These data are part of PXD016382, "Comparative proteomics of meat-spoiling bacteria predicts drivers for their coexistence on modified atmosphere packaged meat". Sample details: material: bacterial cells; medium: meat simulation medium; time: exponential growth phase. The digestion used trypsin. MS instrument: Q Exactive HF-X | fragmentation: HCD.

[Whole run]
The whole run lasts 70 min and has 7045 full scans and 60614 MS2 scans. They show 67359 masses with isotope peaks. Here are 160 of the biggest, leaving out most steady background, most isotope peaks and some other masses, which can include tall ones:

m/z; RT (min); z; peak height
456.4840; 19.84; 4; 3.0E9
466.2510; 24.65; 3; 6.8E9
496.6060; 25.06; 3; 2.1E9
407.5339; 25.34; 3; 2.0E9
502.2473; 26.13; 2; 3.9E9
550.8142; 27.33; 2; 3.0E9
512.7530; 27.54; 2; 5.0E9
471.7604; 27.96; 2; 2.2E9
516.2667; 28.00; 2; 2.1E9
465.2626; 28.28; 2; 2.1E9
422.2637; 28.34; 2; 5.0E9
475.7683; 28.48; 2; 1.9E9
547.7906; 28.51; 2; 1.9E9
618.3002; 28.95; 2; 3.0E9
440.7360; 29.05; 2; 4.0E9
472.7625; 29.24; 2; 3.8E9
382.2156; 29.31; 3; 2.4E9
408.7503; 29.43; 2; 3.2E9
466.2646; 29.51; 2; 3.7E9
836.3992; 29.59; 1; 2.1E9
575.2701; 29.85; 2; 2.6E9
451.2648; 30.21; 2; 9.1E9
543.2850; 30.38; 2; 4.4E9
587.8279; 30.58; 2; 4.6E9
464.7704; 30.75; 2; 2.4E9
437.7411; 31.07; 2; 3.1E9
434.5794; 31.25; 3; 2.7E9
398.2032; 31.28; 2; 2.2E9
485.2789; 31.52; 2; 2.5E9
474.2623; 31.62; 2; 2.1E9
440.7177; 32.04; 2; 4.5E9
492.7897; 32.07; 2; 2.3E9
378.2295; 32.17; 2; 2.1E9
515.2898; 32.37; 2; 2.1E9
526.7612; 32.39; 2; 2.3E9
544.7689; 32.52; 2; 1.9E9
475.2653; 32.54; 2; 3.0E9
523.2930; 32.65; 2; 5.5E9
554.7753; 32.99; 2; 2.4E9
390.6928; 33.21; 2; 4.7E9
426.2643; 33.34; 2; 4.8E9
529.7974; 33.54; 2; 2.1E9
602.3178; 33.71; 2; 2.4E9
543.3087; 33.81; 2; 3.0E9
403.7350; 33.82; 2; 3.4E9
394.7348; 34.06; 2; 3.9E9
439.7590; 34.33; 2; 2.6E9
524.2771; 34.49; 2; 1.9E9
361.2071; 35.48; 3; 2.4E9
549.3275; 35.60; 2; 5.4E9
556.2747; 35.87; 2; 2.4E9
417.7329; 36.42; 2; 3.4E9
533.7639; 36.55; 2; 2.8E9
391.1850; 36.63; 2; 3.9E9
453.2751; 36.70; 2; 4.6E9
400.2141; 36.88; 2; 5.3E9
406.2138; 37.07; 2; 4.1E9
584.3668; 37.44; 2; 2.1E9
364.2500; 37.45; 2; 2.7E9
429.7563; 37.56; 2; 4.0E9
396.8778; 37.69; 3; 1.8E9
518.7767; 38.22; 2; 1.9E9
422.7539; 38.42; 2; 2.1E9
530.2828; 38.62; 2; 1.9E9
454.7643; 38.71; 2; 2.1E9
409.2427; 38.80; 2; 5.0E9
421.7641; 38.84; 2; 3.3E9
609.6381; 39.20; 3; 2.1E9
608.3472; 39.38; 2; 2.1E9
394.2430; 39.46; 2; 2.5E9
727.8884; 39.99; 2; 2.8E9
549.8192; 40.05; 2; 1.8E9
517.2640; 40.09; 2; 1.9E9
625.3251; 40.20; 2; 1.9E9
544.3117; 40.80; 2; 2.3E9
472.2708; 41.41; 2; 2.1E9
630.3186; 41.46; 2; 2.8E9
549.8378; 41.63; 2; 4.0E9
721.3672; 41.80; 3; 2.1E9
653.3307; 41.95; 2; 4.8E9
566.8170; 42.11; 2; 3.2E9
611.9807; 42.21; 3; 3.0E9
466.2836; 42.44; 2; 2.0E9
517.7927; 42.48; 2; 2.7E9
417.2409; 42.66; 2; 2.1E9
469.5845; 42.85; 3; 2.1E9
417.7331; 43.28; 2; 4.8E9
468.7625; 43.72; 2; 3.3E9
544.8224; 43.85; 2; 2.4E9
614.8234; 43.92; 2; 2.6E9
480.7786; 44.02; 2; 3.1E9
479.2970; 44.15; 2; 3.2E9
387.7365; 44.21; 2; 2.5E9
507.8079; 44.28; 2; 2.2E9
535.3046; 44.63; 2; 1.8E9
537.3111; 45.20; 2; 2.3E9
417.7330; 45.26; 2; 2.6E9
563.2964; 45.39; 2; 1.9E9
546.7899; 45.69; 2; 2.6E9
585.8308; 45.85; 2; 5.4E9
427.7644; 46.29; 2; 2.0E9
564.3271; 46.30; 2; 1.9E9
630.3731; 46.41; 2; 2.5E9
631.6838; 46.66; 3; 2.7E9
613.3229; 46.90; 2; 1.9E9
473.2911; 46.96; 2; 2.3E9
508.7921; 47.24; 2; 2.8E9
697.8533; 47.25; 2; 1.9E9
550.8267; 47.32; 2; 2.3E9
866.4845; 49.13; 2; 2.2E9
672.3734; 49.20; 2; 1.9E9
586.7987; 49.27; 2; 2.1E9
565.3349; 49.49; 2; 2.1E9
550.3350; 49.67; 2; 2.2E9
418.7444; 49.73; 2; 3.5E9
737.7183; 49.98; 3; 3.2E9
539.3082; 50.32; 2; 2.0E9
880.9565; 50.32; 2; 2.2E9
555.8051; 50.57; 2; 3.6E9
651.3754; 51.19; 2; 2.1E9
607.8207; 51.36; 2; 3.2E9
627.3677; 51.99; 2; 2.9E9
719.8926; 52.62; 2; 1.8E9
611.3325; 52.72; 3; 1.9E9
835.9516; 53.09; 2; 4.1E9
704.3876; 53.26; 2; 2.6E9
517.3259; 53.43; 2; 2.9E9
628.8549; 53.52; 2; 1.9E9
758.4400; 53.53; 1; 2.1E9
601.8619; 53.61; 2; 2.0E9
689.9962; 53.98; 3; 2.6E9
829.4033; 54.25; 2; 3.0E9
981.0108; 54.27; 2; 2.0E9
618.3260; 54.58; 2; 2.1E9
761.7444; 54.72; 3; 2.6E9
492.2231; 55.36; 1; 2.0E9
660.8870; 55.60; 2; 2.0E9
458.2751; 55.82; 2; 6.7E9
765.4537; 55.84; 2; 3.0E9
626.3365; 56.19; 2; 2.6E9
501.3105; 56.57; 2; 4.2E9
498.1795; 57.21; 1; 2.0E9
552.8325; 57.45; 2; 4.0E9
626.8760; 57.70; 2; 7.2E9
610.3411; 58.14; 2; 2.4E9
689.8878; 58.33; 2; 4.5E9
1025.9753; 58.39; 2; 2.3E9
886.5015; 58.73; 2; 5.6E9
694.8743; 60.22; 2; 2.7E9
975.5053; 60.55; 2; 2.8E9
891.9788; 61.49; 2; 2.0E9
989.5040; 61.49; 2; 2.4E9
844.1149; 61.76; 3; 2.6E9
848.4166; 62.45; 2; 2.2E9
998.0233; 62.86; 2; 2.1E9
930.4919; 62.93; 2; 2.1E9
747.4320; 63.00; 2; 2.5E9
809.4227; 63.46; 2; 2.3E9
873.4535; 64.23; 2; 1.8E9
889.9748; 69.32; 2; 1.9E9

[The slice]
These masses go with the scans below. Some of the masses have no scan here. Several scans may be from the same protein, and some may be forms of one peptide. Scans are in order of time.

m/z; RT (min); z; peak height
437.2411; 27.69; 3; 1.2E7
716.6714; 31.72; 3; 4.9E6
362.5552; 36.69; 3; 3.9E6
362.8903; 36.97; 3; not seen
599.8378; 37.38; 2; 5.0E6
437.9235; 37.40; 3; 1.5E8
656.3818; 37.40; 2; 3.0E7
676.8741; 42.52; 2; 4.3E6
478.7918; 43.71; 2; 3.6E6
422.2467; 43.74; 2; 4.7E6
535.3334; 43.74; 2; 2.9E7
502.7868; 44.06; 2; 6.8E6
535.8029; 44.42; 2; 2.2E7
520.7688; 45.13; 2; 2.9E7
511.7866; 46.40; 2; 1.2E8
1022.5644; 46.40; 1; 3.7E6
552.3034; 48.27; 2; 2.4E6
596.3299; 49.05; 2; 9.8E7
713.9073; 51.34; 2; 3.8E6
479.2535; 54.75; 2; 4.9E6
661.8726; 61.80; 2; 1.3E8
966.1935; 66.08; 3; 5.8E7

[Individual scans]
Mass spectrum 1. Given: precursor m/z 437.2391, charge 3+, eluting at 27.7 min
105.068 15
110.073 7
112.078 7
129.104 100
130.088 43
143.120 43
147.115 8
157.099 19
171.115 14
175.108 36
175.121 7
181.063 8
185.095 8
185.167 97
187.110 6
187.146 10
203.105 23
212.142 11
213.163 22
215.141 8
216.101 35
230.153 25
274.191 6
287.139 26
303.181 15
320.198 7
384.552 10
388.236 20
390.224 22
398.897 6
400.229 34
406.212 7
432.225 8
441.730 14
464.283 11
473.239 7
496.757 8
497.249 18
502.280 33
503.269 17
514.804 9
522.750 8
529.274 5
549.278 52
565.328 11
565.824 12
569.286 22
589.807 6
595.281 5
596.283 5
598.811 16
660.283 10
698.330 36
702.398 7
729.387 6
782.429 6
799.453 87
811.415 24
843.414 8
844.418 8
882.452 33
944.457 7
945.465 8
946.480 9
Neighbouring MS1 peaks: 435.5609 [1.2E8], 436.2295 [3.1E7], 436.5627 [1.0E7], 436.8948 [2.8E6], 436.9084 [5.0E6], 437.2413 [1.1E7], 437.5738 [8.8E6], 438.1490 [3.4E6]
Call: IVSQAIEHEQR
Probability: 0.99
Alternative assignments: none found
Source protein: ABC transporter permease (KIJ12_02525, A0A9Q3XUZ3)
Identified fragments: 185.167 = a2; 549.278 = y9++; 698.330 = y5; 882.452 = y7; 287.139 = internal SQA; 811.415 = y6; 569.286 = y4; 213.163 = b2; 497.249 = y8-NH3++; 598.811 = y10++; 303.181 = y2; 441.730 = y7++; 432.225 = y3; 496.757 = y8-H2O++; 406.212 = y6++; 175.121 = y1; 110.073 = imm H; 589.807 = y10-H2O++

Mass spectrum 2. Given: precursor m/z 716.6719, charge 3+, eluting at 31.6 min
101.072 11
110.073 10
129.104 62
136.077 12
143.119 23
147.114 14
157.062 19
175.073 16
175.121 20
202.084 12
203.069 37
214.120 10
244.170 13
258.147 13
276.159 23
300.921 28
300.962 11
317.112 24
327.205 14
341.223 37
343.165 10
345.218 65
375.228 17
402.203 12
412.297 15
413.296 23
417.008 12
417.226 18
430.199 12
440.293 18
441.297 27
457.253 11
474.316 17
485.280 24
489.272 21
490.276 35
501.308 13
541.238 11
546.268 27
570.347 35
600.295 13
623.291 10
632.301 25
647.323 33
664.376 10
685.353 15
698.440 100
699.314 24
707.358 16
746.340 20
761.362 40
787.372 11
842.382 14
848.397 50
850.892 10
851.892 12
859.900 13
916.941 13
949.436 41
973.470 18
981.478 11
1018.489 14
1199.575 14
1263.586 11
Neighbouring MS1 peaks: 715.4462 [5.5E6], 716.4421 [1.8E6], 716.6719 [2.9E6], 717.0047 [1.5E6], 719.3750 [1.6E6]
Call: SDNLQVHYNGATSNTENQR
Probability: 0.99
Alternative assignments: none found
Source protein: Cell division protein (KIJ12_08510, A0A9Q3XTQ4)
Identified fragments: 848.397 = y7; 949.436 = y8; 761.362 = y6; 203.069 = b2; 341.223 = internal LQV; 647.323 = y5; 546.268 = y4; 317.112 = b3; 746.340 = y13++; 175.121 = y1; 417.226 = y3; 973.470 = y17++; 175.073 = a2; 859.900 = y15++; 430.199 = b4; 402.203 = a4; 136.077 = imm Y; 541.238 = b5-NH3; 101.072 = imm Q; 850.892 = y15-H2O++; 110.073 = imm H; 343.165 = internal DNL

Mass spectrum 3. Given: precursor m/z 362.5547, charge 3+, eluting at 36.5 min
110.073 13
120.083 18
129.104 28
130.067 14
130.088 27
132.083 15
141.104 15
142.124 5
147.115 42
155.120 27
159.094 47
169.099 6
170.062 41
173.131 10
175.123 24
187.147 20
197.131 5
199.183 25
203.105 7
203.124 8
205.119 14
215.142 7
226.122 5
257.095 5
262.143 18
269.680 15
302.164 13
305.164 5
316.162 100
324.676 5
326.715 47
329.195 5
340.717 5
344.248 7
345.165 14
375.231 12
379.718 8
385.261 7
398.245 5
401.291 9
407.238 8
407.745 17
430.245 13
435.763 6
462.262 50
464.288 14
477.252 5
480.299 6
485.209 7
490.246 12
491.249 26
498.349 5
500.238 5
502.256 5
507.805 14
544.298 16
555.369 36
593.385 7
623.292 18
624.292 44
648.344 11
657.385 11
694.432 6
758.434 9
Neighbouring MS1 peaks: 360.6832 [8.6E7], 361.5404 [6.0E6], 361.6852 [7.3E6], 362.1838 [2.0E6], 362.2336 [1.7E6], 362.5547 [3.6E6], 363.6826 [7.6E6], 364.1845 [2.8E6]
Call: IITTLHM[+15.9949]LK
Probability: 0.99
Alternative assignments: none found
Source protein: Transcription regulator (C122C_1170, A0ABM9V199)
Identified fragments: 147.115 = y1; 129.104 = y1-H2O; 130.088 = y1-NH3; 199.183 = a2; 544.298 = y4; 110.073 = imm H; 430.245 = y7++; 657.385 = y5; 758.434 = y6; 379.718 = y6++; 407.238 = y3; 593.385 = y5-CH4SO; 480.299 = y4-CH4SO; 694.432 = y6-CH4SO; 329.195 = y5++; 398.245 = y7-CH4SO++

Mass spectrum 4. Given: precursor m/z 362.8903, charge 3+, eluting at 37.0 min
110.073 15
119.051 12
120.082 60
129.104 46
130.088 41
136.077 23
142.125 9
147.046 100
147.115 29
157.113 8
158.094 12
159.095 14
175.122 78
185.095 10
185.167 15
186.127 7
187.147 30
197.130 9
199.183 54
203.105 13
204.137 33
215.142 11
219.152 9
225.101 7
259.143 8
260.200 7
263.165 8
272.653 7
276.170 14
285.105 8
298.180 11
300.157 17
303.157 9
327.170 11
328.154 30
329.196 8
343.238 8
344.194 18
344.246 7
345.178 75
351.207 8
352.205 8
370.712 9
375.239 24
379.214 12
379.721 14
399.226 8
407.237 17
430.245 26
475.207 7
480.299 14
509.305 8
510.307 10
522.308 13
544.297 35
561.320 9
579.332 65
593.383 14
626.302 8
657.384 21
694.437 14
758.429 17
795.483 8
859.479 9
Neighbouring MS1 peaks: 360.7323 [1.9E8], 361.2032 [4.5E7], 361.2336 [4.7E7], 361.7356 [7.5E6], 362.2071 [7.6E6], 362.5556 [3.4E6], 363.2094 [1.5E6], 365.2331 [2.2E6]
Call: IITTLHM[+15.9949]LK via the M+1 peak
Probability: 0.99
Alternative assignments: none found
Source protein: Transcription regulator (C122C_1170, A0ABM9V199)
Identified fragments: 199.183 = a2; 129.104 = y1-H2O; 130.088 = y1-NH3; 544.297 = y4; 147.115 = y1; 430.245 = y7++; 657.384 = y5; 407.237 = y3; 758.429 = y6; 110.073 = imm H; 593.383 = y5-CH4SO; 694.437 = y6-CH4SO; 379.721 = y6++; 480.299 = y4-CH4SO; 859.479 = y7; 370.712 = y6-H2O++; 329.196 = y5++; 343.238 = y3-CH4SO; 795.483 = y7-CH4SO; 352.205 = internal TLH; 260.200 = y2; 272.653 = y4++

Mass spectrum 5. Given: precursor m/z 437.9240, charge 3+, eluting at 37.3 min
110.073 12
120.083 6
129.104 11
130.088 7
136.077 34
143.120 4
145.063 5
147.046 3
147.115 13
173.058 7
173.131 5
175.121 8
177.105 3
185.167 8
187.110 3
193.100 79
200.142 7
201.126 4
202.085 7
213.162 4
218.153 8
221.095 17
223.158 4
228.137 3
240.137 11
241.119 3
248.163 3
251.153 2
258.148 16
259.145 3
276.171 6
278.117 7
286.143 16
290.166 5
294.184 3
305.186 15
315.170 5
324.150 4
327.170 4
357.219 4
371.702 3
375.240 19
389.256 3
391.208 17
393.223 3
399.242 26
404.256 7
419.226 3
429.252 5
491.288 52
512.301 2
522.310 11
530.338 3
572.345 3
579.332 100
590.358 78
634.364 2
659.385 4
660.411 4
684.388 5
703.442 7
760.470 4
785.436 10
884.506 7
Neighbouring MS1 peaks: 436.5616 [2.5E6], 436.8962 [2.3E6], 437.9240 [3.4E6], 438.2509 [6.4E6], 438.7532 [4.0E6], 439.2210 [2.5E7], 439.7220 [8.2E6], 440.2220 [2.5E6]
Call: ISNIVTTAHISR
Probability: 0.90
Alternative assignments: none found
Source protein: Transcription regulator (C122C_1170, A0ABM9V199)
Identified fragments: 375.240 = y3; 110.073 = imm H; 785.436 = y7; 175.121 = y1; 884.506 = y8; 173.131 = a2; 684.388 = y6; 315.170 = b3; 201.126 = b2; 393.223 = y7++; 512.301 = y4

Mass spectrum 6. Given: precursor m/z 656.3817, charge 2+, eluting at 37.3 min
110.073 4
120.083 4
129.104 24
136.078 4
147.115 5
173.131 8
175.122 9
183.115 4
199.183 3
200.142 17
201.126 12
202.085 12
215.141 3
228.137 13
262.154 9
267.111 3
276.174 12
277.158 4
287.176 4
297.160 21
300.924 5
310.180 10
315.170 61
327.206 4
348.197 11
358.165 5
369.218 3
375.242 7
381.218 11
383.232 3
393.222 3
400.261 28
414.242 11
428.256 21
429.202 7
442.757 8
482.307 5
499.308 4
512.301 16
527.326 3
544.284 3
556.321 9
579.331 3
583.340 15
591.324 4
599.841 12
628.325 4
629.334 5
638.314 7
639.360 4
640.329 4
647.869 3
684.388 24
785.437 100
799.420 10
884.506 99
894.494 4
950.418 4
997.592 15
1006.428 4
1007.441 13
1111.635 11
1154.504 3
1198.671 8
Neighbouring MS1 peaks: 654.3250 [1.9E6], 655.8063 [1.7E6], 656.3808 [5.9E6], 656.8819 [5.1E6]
Same neutral mass as scan 5, in a different charge state and at about the same time. The peaks in common include scan 5's b3, y1, y3, y4, y6, y7, y7++ and y8.
Call: ISNIVTTAHISR
Probability: 0.99
Alternative assignments: none found
Source protein: Transcription regulator (C122C_1170, A0ABM9V199)
Identified fragments: 785.437 = y7; 884.506 = y8; 315.170 = b3; 400.261 = a4; 684.388 = y6; 428.256 = b4; 297.160 = b3-H2O; 200.142 = internal NI-CO; 512.301 = y4; 583.340 = y5; 997.592 = y9; 228.137 = internal NI; 599.841 = y11++; 202.085 = internal SN; 201.126 = b2; 1111.635 = y10; 414.242 = internal SNIV; 556.321 = y10++; 175.122 = y1; 262.154 = y2; 173.131 = a2; 1198.671 = y11; 442.757 = y8++; 375.242 = y3; 327.206 = internal NIV; 591.324 = y11-NH3++; 110.073 = imm H; 287.176 = a3; 183.115 = b2-H2O; 393.222 = y7++; 527.326 = b5; 647.869 = precursor-NH3++

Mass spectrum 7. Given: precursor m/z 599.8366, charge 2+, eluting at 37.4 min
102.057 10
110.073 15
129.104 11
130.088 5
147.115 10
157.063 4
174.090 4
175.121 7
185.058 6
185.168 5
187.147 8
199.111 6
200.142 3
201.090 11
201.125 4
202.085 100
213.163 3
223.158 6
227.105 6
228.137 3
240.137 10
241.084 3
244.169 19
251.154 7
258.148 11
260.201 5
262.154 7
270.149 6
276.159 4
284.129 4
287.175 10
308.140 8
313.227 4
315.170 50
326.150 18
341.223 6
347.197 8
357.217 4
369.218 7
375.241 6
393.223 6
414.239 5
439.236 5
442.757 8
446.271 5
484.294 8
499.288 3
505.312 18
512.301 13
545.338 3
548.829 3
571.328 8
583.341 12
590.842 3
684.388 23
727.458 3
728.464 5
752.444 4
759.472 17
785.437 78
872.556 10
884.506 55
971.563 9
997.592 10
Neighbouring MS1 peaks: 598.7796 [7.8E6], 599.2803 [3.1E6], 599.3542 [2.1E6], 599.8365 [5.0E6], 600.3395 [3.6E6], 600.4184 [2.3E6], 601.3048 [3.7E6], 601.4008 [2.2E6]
Against scan 6, the neutral mass is about 113.09 Da lighter. The two peak together, so the shorter may have broken off the longer in the ion source. Recurring here: scan 6's y4, y5, y6, y7, y7++, y8, y8++ and y9. Shifted by that mass: that scan's b3 to 202.085 (b2 here), b4 to 315.170 (b3 here), b5 to 414.239 (b4 here).
Call: SNIVTTAHISR
Probability: 0.99
Alternative assignments: none found
Source protein: Transcription regulator (C122C_1170, A0ABM9V199)
Identified fragments: 202.085 = b2; 785.437 = y7; 884.506 = y8; 315.170 = b3; 684.388 = y6; 110.073 = imm H; 512.301 = y4; 583.341 = y5; 287.175 = a3; 997.592 = y9; 442.757 = y8++; 175.121 = y1; 251.154 = internal HI; 262.154 = y2; 393.223 = y7++; 185.058 = b2-NH3; 223.158 = internal HI-CO; 375.241 = y3; 185.168 = internal IV-CO; 414.239 = b4; 174.090 = a2; 201.125 = internal VT; 228.137 = internal NI; 200.142 = internal NI-CO; 213.163 = internal IV

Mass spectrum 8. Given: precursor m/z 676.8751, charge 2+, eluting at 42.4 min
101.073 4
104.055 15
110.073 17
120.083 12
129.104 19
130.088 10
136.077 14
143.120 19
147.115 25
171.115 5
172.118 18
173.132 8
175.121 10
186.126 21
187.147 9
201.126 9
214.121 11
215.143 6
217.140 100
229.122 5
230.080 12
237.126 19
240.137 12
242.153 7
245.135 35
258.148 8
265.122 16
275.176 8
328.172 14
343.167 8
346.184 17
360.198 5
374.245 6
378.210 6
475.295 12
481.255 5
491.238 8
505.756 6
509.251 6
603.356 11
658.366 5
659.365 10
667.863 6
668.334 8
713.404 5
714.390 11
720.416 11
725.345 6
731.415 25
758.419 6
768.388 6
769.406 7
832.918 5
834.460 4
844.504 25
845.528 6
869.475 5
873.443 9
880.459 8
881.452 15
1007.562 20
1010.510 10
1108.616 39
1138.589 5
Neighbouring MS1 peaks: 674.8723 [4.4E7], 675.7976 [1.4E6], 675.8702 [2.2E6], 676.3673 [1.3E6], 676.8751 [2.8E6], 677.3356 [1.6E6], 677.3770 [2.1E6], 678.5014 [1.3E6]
Call: MITYIQQTVQK
Probability: 0.99
Alternative assignments: none found
Source protein: Cell division protein (KIJ12_08510, A0A9Q3XTQ4)
Identified fragments: 217.140 = a2; 1108.616 = y9; 245.135 = b2; 844.504 = y7; 731.415 = y6; 147.115 = y1; 1007.562 = y8; 129.104 = y1-H2O; 237.126 = internal TY-CO; 346.184 = b3; 265.122 = internal TY; 104.055 = imm M; 136.077 = imm Y; 328.172 = b3-H2O; 475.295 = y4; 714.390 = y6-NH3; 603.356 = y5; 130.088 = y1-NH3; 201.126 = internal TV; 187.147 = internal IT-CO; 258.148 = y2-NH3; 173.132 = internal TV-CO; 275.176 = y2; 491.238 = b4-H2O; 242.153 = internal IQ; 374.245 = y3; 215.143 = internal IT; 378.210 = internal ITY; 509.251 = b4; 481.255 = a4; 713.404 = y6-H2O; 360.198 = internal ITY-H2O; 101.073 = imm Q

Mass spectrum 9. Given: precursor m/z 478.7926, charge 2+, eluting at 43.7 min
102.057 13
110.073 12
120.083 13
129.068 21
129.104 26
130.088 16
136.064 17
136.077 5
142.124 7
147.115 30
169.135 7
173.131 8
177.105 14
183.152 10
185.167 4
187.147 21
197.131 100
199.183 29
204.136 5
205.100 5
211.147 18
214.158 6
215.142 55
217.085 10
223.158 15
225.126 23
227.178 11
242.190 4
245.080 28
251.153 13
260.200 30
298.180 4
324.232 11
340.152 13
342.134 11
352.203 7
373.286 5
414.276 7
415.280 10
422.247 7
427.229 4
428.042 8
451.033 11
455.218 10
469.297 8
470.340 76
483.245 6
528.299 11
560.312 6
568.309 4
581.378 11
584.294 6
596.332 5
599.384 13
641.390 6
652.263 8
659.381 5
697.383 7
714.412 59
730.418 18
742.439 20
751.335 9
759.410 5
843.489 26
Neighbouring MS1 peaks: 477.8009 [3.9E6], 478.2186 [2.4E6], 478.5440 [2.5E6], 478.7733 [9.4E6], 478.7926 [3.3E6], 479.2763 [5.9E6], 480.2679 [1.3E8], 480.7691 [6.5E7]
Call: ITTLHMLK
Probability: 0.99
Alternative assignments: none found
Source protein: Transcription regulator (C122C_1170, A0ABM9V199)
Identified fragments: 197.131 = b2-H2O; 215.142 = b2; 260.200 = y2; 147.115 = y1; 129.104 = y1-H2O; 843.489 = y7; 187.147 = a2; 742.439 = y6; 130.088 = y1-NH3; 110.073 = imm H; 528.299 = y4; 422.247 = y7++; 697.383 = b6; 352.203 = internal TLH; 483.245 = internal TLHM; 641.390 = y5; 242.190 = y2-H2O; 298.180 = b3-H2O

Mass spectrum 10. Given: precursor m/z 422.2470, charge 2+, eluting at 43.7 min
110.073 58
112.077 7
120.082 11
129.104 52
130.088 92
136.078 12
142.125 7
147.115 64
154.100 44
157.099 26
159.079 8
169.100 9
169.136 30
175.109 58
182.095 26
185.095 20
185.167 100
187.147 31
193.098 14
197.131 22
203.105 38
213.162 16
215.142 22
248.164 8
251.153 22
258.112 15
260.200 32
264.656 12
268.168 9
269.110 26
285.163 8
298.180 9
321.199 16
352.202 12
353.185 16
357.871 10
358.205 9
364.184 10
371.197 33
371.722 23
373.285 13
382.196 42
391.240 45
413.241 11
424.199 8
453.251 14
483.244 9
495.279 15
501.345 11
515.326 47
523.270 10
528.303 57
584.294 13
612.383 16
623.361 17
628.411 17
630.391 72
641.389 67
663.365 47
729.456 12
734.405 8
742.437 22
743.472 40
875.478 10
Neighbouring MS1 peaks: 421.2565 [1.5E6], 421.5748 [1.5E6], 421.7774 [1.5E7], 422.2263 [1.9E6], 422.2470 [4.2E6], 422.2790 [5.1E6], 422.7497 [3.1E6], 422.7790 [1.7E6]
Compared with scan 9, the neutral mass is about 113.09 Da lighter. The two peak together, so the shorter may have broken off the longer in the ion source. Shared peaks include scan 9's y1, y2, y4, y5 and y6. Moved by the same mass: scan 9's b6 to 584.294 (b5 here).
Call: TTLHMLK
Probability: 0.99
Alternative assignments: none found
Source protein: Transcription regulator (C122C_1170, A0ABM9V199)
Identified fragments: 130.088 = y1-NH3; 641.389 = y5; 147.115 = y1; 175.109 = a2; 110.073 = imm H; 528.303 = y4; 129.104 = y1-H2O; 391.240 = y3; 382.196 = internal LHM; 203.105 = b2; 260.200 = y2; 371.722 = y6++; 742.437 = y6; 185.095 = b2-H2O; 321.199 = y5++; 495.279 = internal LHML; 453.251 = b4; 584.294 = b5; 264.656 = y4++; 352.202 = internal TLH; 413.241 = precursor-H2O++; 298.180 = b3-H2O; 483.244 = internal TLHM

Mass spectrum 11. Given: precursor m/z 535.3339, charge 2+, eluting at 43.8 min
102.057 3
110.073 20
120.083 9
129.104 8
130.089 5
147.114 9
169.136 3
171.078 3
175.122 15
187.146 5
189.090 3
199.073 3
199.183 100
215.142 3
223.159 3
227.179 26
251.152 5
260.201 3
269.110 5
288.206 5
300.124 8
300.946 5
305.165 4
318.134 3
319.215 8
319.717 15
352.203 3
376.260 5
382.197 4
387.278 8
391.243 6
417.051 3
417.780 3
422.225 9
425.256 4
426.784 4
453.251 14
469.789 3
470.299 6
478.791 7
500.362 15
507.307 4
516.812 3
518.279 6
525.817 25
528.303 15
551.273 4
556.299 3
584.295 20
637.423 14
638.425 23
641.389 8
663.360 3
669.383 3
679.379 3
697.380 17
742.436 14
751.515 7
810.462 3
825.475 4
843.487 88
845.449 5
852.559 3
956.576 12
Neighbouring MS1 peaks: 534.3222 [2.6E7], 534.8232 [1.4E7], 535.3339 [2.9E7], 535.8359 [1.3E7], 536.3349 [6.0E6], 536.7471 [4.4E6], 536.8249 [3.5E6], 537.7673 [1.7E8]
Compared with scan 3, the neutral mass is about 15.99 Da lighter. The peaks in common include scan 3's y1. Shifted by that mass: scan 3's y3 to 391.243, y4 to 528.303, y5 to 641.389, y6 to 742.436.
Call: IITTLHMLK
Probability: 0.99
Alternative assignments: none found
Source protein: Transcription regulator (C122C_1170, A0ABM9V199)
Identified fragments: 199.183 = a2; 843.487 = y7; 227.179 = b2; 110.073 = imm H; 528.303 = y4; 742.436 = y6; 453.251 = internal TTLH; 956.576 = y8; 147.114 = y1; 641.389 = y5; 129.104 = y1-H2O; 478.791 = y8++; 391.243 = y3; 130.089 = y1-NH3; 269.110 = internal HM; 251.152 = internal LH; 187.146 = internal IT-CO; 825.475 = y7-H2O; 382.197 = internal LHM; 215.142 = internal IT; 223.159 = internal LH-CO; 352.203 = internal TLH; 810.462 = b7; 469.789 = y8-H2O++; 260.201 = y2

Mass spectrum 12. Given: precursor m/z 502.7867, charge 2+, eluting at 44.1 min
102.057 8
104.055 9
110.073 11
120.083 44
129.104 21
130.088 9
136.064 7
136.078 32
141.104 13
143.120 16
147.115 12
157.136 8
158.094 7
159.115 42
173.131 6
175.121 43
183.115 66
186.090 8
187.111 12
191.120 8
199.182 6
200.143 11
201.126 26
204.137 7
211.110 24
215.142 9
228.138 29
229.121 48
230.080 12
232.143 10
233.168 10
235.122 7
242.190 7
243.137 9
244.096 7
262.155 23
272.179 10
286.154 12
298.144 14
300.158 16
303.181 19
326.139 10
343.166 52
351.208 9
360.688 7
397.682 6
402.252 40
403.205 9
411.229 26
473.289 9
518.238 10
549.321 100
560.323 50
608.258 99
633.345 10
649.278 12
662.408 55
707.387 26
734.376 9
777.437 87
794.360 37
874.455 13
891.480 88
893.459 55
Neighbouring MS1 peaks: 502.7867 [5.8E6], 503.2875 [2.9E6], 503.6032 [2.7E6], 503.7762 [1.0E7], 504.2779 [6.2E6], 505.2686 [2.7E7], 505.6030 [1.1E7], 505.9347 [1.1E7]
Call: INDLFVQR
Probability: 0.99
Alternative assignments: none found
Source protein: ABC transporter permease (KIJ12_02525, A0A9Q3XUZ3)
Identified fragments: 549.321 = y4; 891.480 = y7; 777.437 = y6; 662.408 = y5; 343.166 = b3; 229.121 = internal DL; 120.083 = imm F; 175.121 = y1; 402.252 = y3; 228.138 = b2; 201.126 = internal DL-CO; 211.110 = b2-NH3; 303.181 = y2; 874.455 = y7-NH3; 286.154 = y2-NH3; 230.080 = internal ND; 200.143 = a2; 326.139 = b3-NH3; 158.094 = y1-NH3

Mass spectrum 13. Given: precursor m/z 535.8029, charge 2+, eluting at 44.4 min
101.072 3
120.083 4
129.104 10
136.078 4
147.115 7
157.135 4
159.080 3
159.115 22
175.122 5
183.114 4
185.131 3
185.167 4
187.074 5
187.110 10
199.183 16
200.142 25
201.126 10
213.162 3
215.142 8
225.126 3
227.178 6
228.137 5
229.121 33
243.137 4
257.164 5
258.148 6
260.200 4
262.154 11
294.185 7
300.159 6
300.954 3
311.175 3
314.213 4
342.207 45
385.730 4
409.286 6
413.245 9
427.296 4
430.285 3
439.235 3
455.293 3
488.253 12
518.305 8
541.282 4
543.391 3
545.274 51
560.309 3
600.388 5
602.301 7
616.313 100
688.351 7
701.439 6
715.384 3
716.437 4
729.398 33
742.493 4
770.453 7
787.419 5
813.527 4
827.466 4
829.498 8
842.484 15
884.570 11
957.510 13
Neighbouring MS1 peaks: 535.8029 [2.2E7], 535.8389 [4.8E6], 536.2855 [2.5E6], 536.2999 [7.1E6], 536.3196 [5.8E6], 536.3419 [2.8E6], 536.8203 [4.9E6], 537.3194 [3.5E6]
Call: IDLIAGPESR
Probability: 0.99
Alternative assignments: none found
Source protein: Adenine phosphoribosyltransferase (apt, A0ABM9V232)
Identified fragments: 616.313 = y6; 545.274 = y5; 342.207 = b3; 729.398 = y7; 229.121 = b2; 199.183 = internal LI-CO; 842.484 = y8; 957.510 = y9; 488.253 = y4; 262.154 = y2; 201.126 = a2; 413.245 = internal DLIA; 227.178 = internal LI; 175.122 = y1; 157.135 = internal IA-CO; 427.296 = a4; 314.213 = a3; 185.131 = internal IA; 455.293 = b4
Another precursor seems to contribute: SVAAAQGILIK, charge 2, m/z 535.84; its peaks: 147.115 = y1; 187.110 = b2; 258.148 = b3; 260.200 = y2; 543.391 = y5; 742.493 = y7; 813.527 = y8; 884.570 = y9

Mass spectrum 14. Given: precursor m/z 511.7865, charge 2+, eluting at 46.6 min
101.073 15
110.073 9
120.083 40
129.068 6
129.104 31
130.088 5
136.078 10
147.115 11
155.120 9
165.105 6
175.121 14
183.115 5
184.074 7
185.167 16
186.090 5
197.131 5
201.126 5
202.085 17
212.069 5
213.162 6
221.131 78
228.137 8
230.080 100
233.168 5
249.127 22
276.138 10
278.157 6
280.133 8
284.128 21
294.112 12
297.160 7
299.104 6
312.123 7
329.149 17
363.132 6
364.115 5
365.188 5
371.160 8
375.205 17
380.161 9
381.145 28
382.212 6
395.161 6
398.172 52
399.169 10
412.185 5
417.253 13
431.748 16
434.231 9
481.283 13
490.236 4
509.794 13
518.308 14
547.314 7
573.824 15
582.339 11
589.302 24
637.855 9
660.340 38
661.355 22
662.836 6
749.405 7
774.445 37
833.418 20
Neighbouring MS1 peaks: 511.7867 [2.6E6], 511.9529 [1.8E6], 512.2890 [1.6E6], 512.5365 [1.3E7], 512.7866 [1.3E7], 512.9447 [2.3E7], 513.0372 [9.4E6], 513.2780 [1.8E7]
Call: TFLNLSAEK
Probability: 0.99
Alternative assignments: none found
Source protein: Transcription regulator (C122C_1170, A0ABM9V199)
Identified fragments: 221.131 = a2; 120.083 = imm F; 774.445 = y7; 129.104 = y1-H2O; 249.127 = b2; 661.355 = y6; 375.205 = internal FLN; 147.115 = y1; 434.231 = y4; 547.314 = y5; 130.088 = y1-NH3
Another precursor seems to contribute: KPDLSAHLVGQQIAGDLER, charge 4, m/z 512.54; its peaks: 175.121 = y1; 417.253 = y3; 589.302 = y5; 660.340 = y6; 749.405 = b7

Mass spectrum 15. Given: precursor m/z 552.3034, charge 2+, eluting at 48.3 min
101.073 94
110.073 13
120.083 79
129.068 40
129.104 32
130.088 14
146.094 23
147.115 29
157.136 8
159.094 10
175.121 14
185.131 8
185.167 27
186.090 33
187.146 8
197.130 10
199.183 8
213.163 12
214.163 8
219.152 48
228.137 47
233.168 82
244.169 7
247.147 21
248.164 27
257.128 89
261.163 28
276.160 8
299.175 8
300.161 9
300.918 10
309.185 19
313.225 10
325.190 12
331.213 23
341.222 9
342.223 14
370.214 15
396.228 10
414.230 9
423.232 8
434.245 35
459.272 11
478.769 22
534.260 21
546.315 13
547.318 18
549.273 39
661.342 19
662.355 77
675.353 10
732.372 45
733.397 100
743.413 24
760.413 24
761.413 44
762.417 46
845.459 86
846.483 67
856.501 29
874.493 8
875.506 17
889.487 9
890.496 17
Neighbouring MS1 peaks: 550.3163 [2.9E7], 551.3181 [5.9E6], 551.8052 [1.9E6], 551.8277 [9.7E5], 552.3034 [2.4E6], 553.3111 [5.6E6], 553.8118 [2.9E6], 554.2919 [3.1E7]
Call: AGQLALDWTK via the M+1 peak
Probability: 0.99
Alternative assignments: none found
Source protein: ABC transporter permease (KIJ12_02525, A0A9Q3XUZ3)
Identified fragments: 733.397 = y6; 101.073 = a2; 257.128 = b3; 662.355 = y5; 846.483 = y7; 129.068 = b2; 549.273 = y4; 434.245 = y3; 129.104 = y1-H2O; 147.115 = y1; 248.164 = y2; 478.769 = y8-H2O++; 370.214 = b4; 130.088 = y1-NH3; 159.094 = imm W; 300.161 = internal ALD; 299.175 = internal GQL

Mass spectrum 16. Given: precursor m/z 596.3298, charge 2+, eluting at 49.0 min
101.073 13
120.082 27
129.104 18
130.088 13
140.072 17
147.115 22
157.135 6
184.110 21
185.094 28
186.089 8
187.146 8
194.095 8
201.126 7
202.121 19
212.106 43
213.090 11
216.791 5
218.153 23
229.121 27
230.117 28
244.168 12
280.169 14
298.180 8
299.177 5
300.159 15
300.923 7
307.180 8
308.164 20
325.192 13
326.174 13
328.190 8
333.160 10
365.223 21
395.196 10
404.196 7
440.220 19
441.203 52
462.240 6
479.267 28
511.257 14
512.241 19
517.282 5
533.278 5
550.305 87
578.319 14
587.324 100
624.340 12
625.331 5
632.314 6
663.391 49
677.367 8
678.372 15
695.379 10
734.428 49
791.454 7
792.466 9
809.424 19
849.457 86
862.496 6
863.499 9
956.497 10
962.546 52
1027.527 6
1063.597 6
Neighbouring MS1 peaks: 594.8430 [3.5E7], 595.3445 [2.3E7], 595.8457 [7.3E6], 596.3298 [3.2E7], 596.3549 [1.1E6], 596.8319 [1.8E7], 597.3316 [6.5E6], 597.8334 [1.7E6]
Call: QTIDAIANFAK
Probability: 0.99
Alternative assignments: none found
Source protein: Adenine phosphoribosyltransferase (apt, A0ABM9V232)
Identified fragments: 587.324 = precursor-H2O++; 550.305 = y5; 849.457 = y8; 441.203 = b4-NH3; 962.546 = y9; 734.428 = y7; 663.391 = y6; 212.106 = b2-H2O; 479.267 = y4; 230.117 = b2; 229.121 = internal ID; 120.082 = imm F; 218.153 = y2; 147.115 = y1; 365.223 = y3; 809.424 = b8-H2O; 440.220 = b4-H2O; 512.241 = b5-NH3; 202.121 = a2; 129.104 = y1-H2O; 300.159 = internal IDA; 511.257 = b5-H2O; 325.192 = b3-H2O; 326.174 = b3-NH3; 101.073 = a1; 130.088 = y1-NH3; 624.340 = b6-H2O; 213.090 = b2-NH3; 333.160 = internal ANF; 695.379 = b7-H2O; 956.497 = b9-H2O; 186.089 = internal AN; 404.196 = internal ANFA; 201.126 = y2-NH3; 1063.597 = y10; 462.240 = y4-NH3; 1027.527 = b10-H2O; 299.177 = internal IAN; 533.278 = y5-NH3; 625.331 = b6-NH3

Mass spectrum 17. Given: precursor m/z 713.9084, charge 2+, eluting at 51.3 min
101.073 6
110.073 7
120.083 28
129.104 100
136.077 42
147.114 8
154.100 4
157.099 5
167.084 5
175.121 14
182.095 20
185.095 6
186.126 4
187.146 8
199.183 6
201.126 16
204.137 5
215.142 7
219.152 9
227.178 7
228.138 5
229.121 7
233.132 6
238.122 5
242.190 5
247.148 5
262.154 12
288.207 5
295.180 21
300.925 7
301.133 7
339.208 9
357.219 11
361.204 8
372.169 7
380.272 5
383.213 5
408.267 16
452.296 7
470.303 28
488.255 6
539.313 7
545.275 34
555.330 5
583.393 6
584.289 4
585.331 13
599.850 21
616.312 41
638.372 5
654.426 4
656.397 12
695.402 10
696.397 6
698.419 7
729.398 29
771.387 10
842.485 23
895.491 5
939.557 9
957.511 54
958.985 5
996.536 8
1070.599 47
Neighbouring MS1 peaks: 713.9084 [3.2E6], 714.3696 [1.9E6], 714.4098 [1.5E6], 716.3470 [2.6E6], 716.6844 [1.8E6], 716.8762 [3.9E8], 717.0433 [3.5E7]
Against scan 13, this peptide measures about 356.21 Da heavier. Shared peaks include that scan's y1, y2, y4, y5, y6, y7, y8 and y9. Shifted by that mass: that scan's b2 to 585.331 (b5 here), b3 to 698.419 (b6 here).
Call: DLKIDLIAGPESR
Probability: 0.99
Alternative assignments: none found
Source protein: Adenine phosphoribosyltransferase (apt, A0ABM9V232)
Identified fragments: 957.511 = y9; 1070.599 = y10; 616.312 = y6; 545.275 = y5; 729.398 = y7; 470.303 = b4; 842.485 = y8; 599.850 = y11++; 201.126 = a2; 175.121 = y1; 585.331 = b5; 656.397 = y12++; 262.154 = y2; 357.219 = b3; 939.557 = b9; 339.208 = b3-H2O; 698.419 = b6; 229.121 = b2; 227.178 = internal LI; 452.296 = b4-H2O; 199.183 = internal LI-CO; 488.255 = y4; 242.190 = internal LK

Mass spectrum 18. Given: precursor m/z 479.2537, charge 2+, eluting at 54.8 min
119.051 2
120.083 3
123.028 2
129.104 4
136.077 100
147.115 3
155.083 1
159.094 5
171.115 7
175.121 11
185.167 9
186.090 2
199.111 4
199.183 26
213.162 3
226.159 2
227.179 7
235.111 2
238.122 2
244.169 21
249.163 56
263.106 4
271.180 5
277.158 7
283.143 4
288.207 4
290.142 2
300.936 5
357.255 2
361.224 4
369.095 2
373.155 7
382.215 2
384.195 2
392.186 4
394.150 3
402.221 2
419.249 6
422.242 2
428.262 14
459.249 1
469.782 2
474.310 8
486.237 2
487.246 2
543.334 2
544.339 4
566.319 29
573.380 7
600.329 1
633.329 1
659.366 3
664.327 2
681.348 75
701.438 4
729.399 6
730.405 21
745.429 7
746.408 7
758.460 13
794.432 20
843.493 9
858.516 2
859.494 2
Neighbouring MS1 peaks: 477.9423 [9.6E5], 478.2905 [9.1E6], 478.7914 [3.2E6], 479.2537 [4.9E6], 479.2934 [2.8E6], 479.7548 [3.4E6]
Call: YLDFMIR
Probability: 0.99
Alternative assignments: none found
Source protein: ABC transporter permease (KIJ12_02525, A0A9Q3XUZ3)
Identified fragments: 136.077 = imm Y; 681.348 = y5; 249.163 = a2; 566.319 = y4; 794.432 = y6; 175.121 = y1; 277.158 = b2; 419.249 = y3; 271.180 = y2-NH3; 288.207 = y2; 392.186 = b3; 263.106 = internal DF; 120.083 = imm F; 394.150 = internal DFM; 402.221 = y3-NH3; 664.327 = y5-NH3; 235.111 = internal DF-CO

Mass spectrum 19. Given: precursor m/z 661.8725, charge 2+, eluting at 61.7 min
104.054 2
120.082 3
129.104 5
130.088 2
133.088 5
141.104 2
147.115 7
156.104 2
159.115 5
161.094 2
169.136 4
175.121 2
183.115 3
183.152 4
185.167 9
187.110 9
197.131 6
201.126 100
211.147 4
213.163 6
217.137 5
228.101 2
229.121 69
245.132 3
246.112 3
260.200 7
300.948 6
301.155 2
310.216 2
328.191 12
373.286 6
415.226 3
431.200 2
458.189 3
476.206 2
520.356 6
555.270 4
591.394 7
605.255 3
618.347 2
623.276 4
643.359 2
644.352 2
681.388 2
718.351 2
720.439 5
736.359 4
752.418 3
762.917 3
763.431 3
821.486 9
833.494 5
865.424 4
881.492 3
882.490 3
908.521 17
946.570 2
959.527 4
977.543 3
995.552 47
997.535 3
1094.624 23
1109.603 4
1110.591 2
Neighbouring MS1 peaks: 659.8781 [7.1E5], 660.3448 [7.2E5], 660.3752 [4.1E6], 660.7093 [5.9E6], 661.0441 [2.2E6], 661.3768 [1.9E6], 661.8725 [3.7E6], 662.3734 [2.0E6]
Call: DIVSSTEAFILK
Probability: 0.99
Alternative assignments: none found
Source protein: Transcription regulator (C122C_1170, A0ABM9V199)
Identified fragments: 201.126 = a2; 229.121 = b2; 995.552 = y9; 1094.624 = y10; 908.521 = y8; 328.191 = b3; 187.110 = internal VS; 821.486 = y7; 185.167 = internal IV-CO; 147.115 = y1; 591.394 = y5; 260.200 = y2; 520.356 = y4; 373.286 = y3; 213.163 = internal IV; 159.115 = internal VS-CO; 720.439 = y6; 129.104 = y1-H2O; 415.226 = b4; 120.082 = imm F; 977.543 = y9-H2O; 130.088 = y1-NH3

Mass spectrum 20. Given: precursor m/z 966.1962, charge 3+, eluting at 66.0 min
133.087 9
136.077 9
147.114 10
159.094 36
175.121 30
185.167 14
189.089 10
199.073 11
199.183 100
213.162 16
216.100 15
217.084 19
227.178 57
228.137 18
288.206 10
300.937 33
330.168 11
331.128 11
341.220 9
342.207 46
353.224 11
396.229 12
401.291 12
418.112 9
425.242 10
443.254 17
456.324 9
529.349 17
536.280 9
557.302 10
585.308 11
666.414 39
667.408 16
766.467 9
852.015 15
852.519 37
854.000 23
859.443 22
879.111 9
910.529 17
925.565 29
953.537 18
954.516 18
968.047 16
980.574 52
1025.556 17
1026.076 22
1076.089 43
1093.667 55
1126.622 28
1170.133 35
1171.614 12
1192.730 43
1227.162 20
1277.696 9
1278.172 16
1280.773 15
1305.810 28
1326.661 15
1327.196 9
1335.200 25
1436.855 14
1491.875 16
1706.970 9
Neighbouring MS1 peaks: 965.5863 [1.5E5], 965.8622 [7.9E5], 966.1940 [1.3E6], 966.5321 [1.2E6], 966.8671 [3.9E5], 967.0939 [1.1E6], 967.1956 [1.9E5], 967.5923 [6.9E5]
Call: LLDTNSTTDDISQWLVIQSVHQLIR via the M+1 peak
Probability: 0.99
Alternative assignments: none found
Source protein: Transcription regulator (C122C_1170, A0ABM9V199)
Identified fragments: 199.183 = a2; 227.178 = b2; 1093.667 = y9; 980.574 = y8; 342.207 = b3; 1076.089 = y18++; 1192.730 = y10; 666.414 = y5; 852.519 = y7; 159.094 = imm W; 1170.133 = y20++; 175.121 = y1; 1126.622 = y19++; 1305.810 = y11; 1335.200 = y23++; 854.000 = y14++; 1227.162 = y21++; 217.084 = internal DT; 1025.556 = y17++; 529.349 = y4; 910.529 = y15++; 443.254 = b4; 1491.875 = y12; 213.162 = internal LV; 968.047 = y16++; 216.100 = internal TN; 1326.661 = y23-NH3++; 185.167 = internal LV-CO; 401.291 = y3; 330.168 = internal LDT; 331.128 = internal DTN; 199.073 = internal DT-H2O; 557.302 = b5; 425.242 = b4-H2O; 189.089 = internal ST; 288.206 = y2; 341.220 = internal VIQ; 1706.970 = y14; 1277.696 = y22++

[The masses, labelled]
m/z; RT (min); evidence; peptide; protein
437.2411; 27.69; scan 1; IVSQAIEHEQR; ABC transporter permease (A0A9Q3XUZ3)
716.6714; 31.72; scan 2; SDNLQVHYNGATSNTENQR; Cell division protein (A0A9Q3XTQ4)
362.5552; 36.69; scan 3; IITTLHM[+15.9949]LK; Transcription regulator (A0ABM9V199)
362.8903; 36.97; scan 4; IITTLHM[+15.9949]LK via the M+1 peak; Transcription regulator (A0ABM9V199)
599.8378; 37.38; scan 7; SNIVTTAHISR; Transcription regulator (A0ABM9V199)
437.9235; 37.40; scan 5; ISNIVTTAHISR; Transcription regulator (A0ABM9V199)
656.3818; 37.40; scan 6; ISNIVTTAHISR; Transcription regulator (A0ABM9V199)
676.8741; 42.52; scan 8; MITYIQQTVQK; Cell division protein (A0A9Q3XTQ4)
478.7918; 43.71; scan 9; ITTLHMLK; Transcription regulator (A0ABM9V199)
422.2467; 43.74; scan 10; TTLHMLK; Transcription regulator (A0ABM9V199)
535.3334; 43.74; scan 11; IITTLHMLK; Transcription regulator (A0ABM9V199)
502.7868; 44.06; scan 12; INDLFVQR; ABC transporter permease (A0A9Q3XUZ3)
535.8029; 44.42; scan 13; IDLIAGPESR; apt
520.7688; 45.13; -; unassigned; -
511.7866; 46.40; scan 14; TFLNLSAEK; Transcription regulator (A0ABM9V199)
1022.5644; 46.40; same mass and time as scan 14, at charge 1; TFLNLSAEK; Transcription regulator (A0ABM9V199)
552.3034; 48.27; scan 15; AGQLALDWTK via the M+1 peak; ABC transporter permease (A0A9Q3XUZ3)
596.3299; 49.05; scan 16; QTIDAIANFAK; apt
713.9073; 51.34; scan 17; DLKIDLIAGPESR; apt
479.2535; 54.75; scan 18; YLDFMIR; ABC transporter permease (A0A9Q3XUZ3)
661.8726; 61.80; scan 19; DIVSSTEAFILK; Transcription regulator (A0ABM9V199)
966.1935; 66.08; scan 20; LLDTNSTTDDISQWLVIQSVHQLIR via the M+1 peak; Transcription regulator (A0ABM9V199)

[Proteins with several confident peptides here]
- Scans 1, 12, 15 and 18: 4 peptides of ABC transporter permease (KIJ12_02525, A0A9Q3XUZ3). These scans cover residues 3-10, 228-248 and 271-277 of its 419 residues.
- Scans 2 and 8: 2 peptides of Cell division protein (KIJ12_08510, A0A9Q3XTQ4). These scans cover residues 57-75 and 143-153 of its 263 residues.
- Scans 3, 4, 5, 6, 7, 9, 10, 11, 14, 19 and 20: 8 peptides of Transcription regulator (C122C_1170, A0ABM9V199). These scans cover residues 5-13, 35-46, 79-90, 125-149 and 161-169 of its 175 residues.
- Scans 13, 16 and 17: 3 peptides of Adenine phosphoribosyltransferase (apt, A0ABM9V232). These scans cover residues 37-60 of its 176 residues.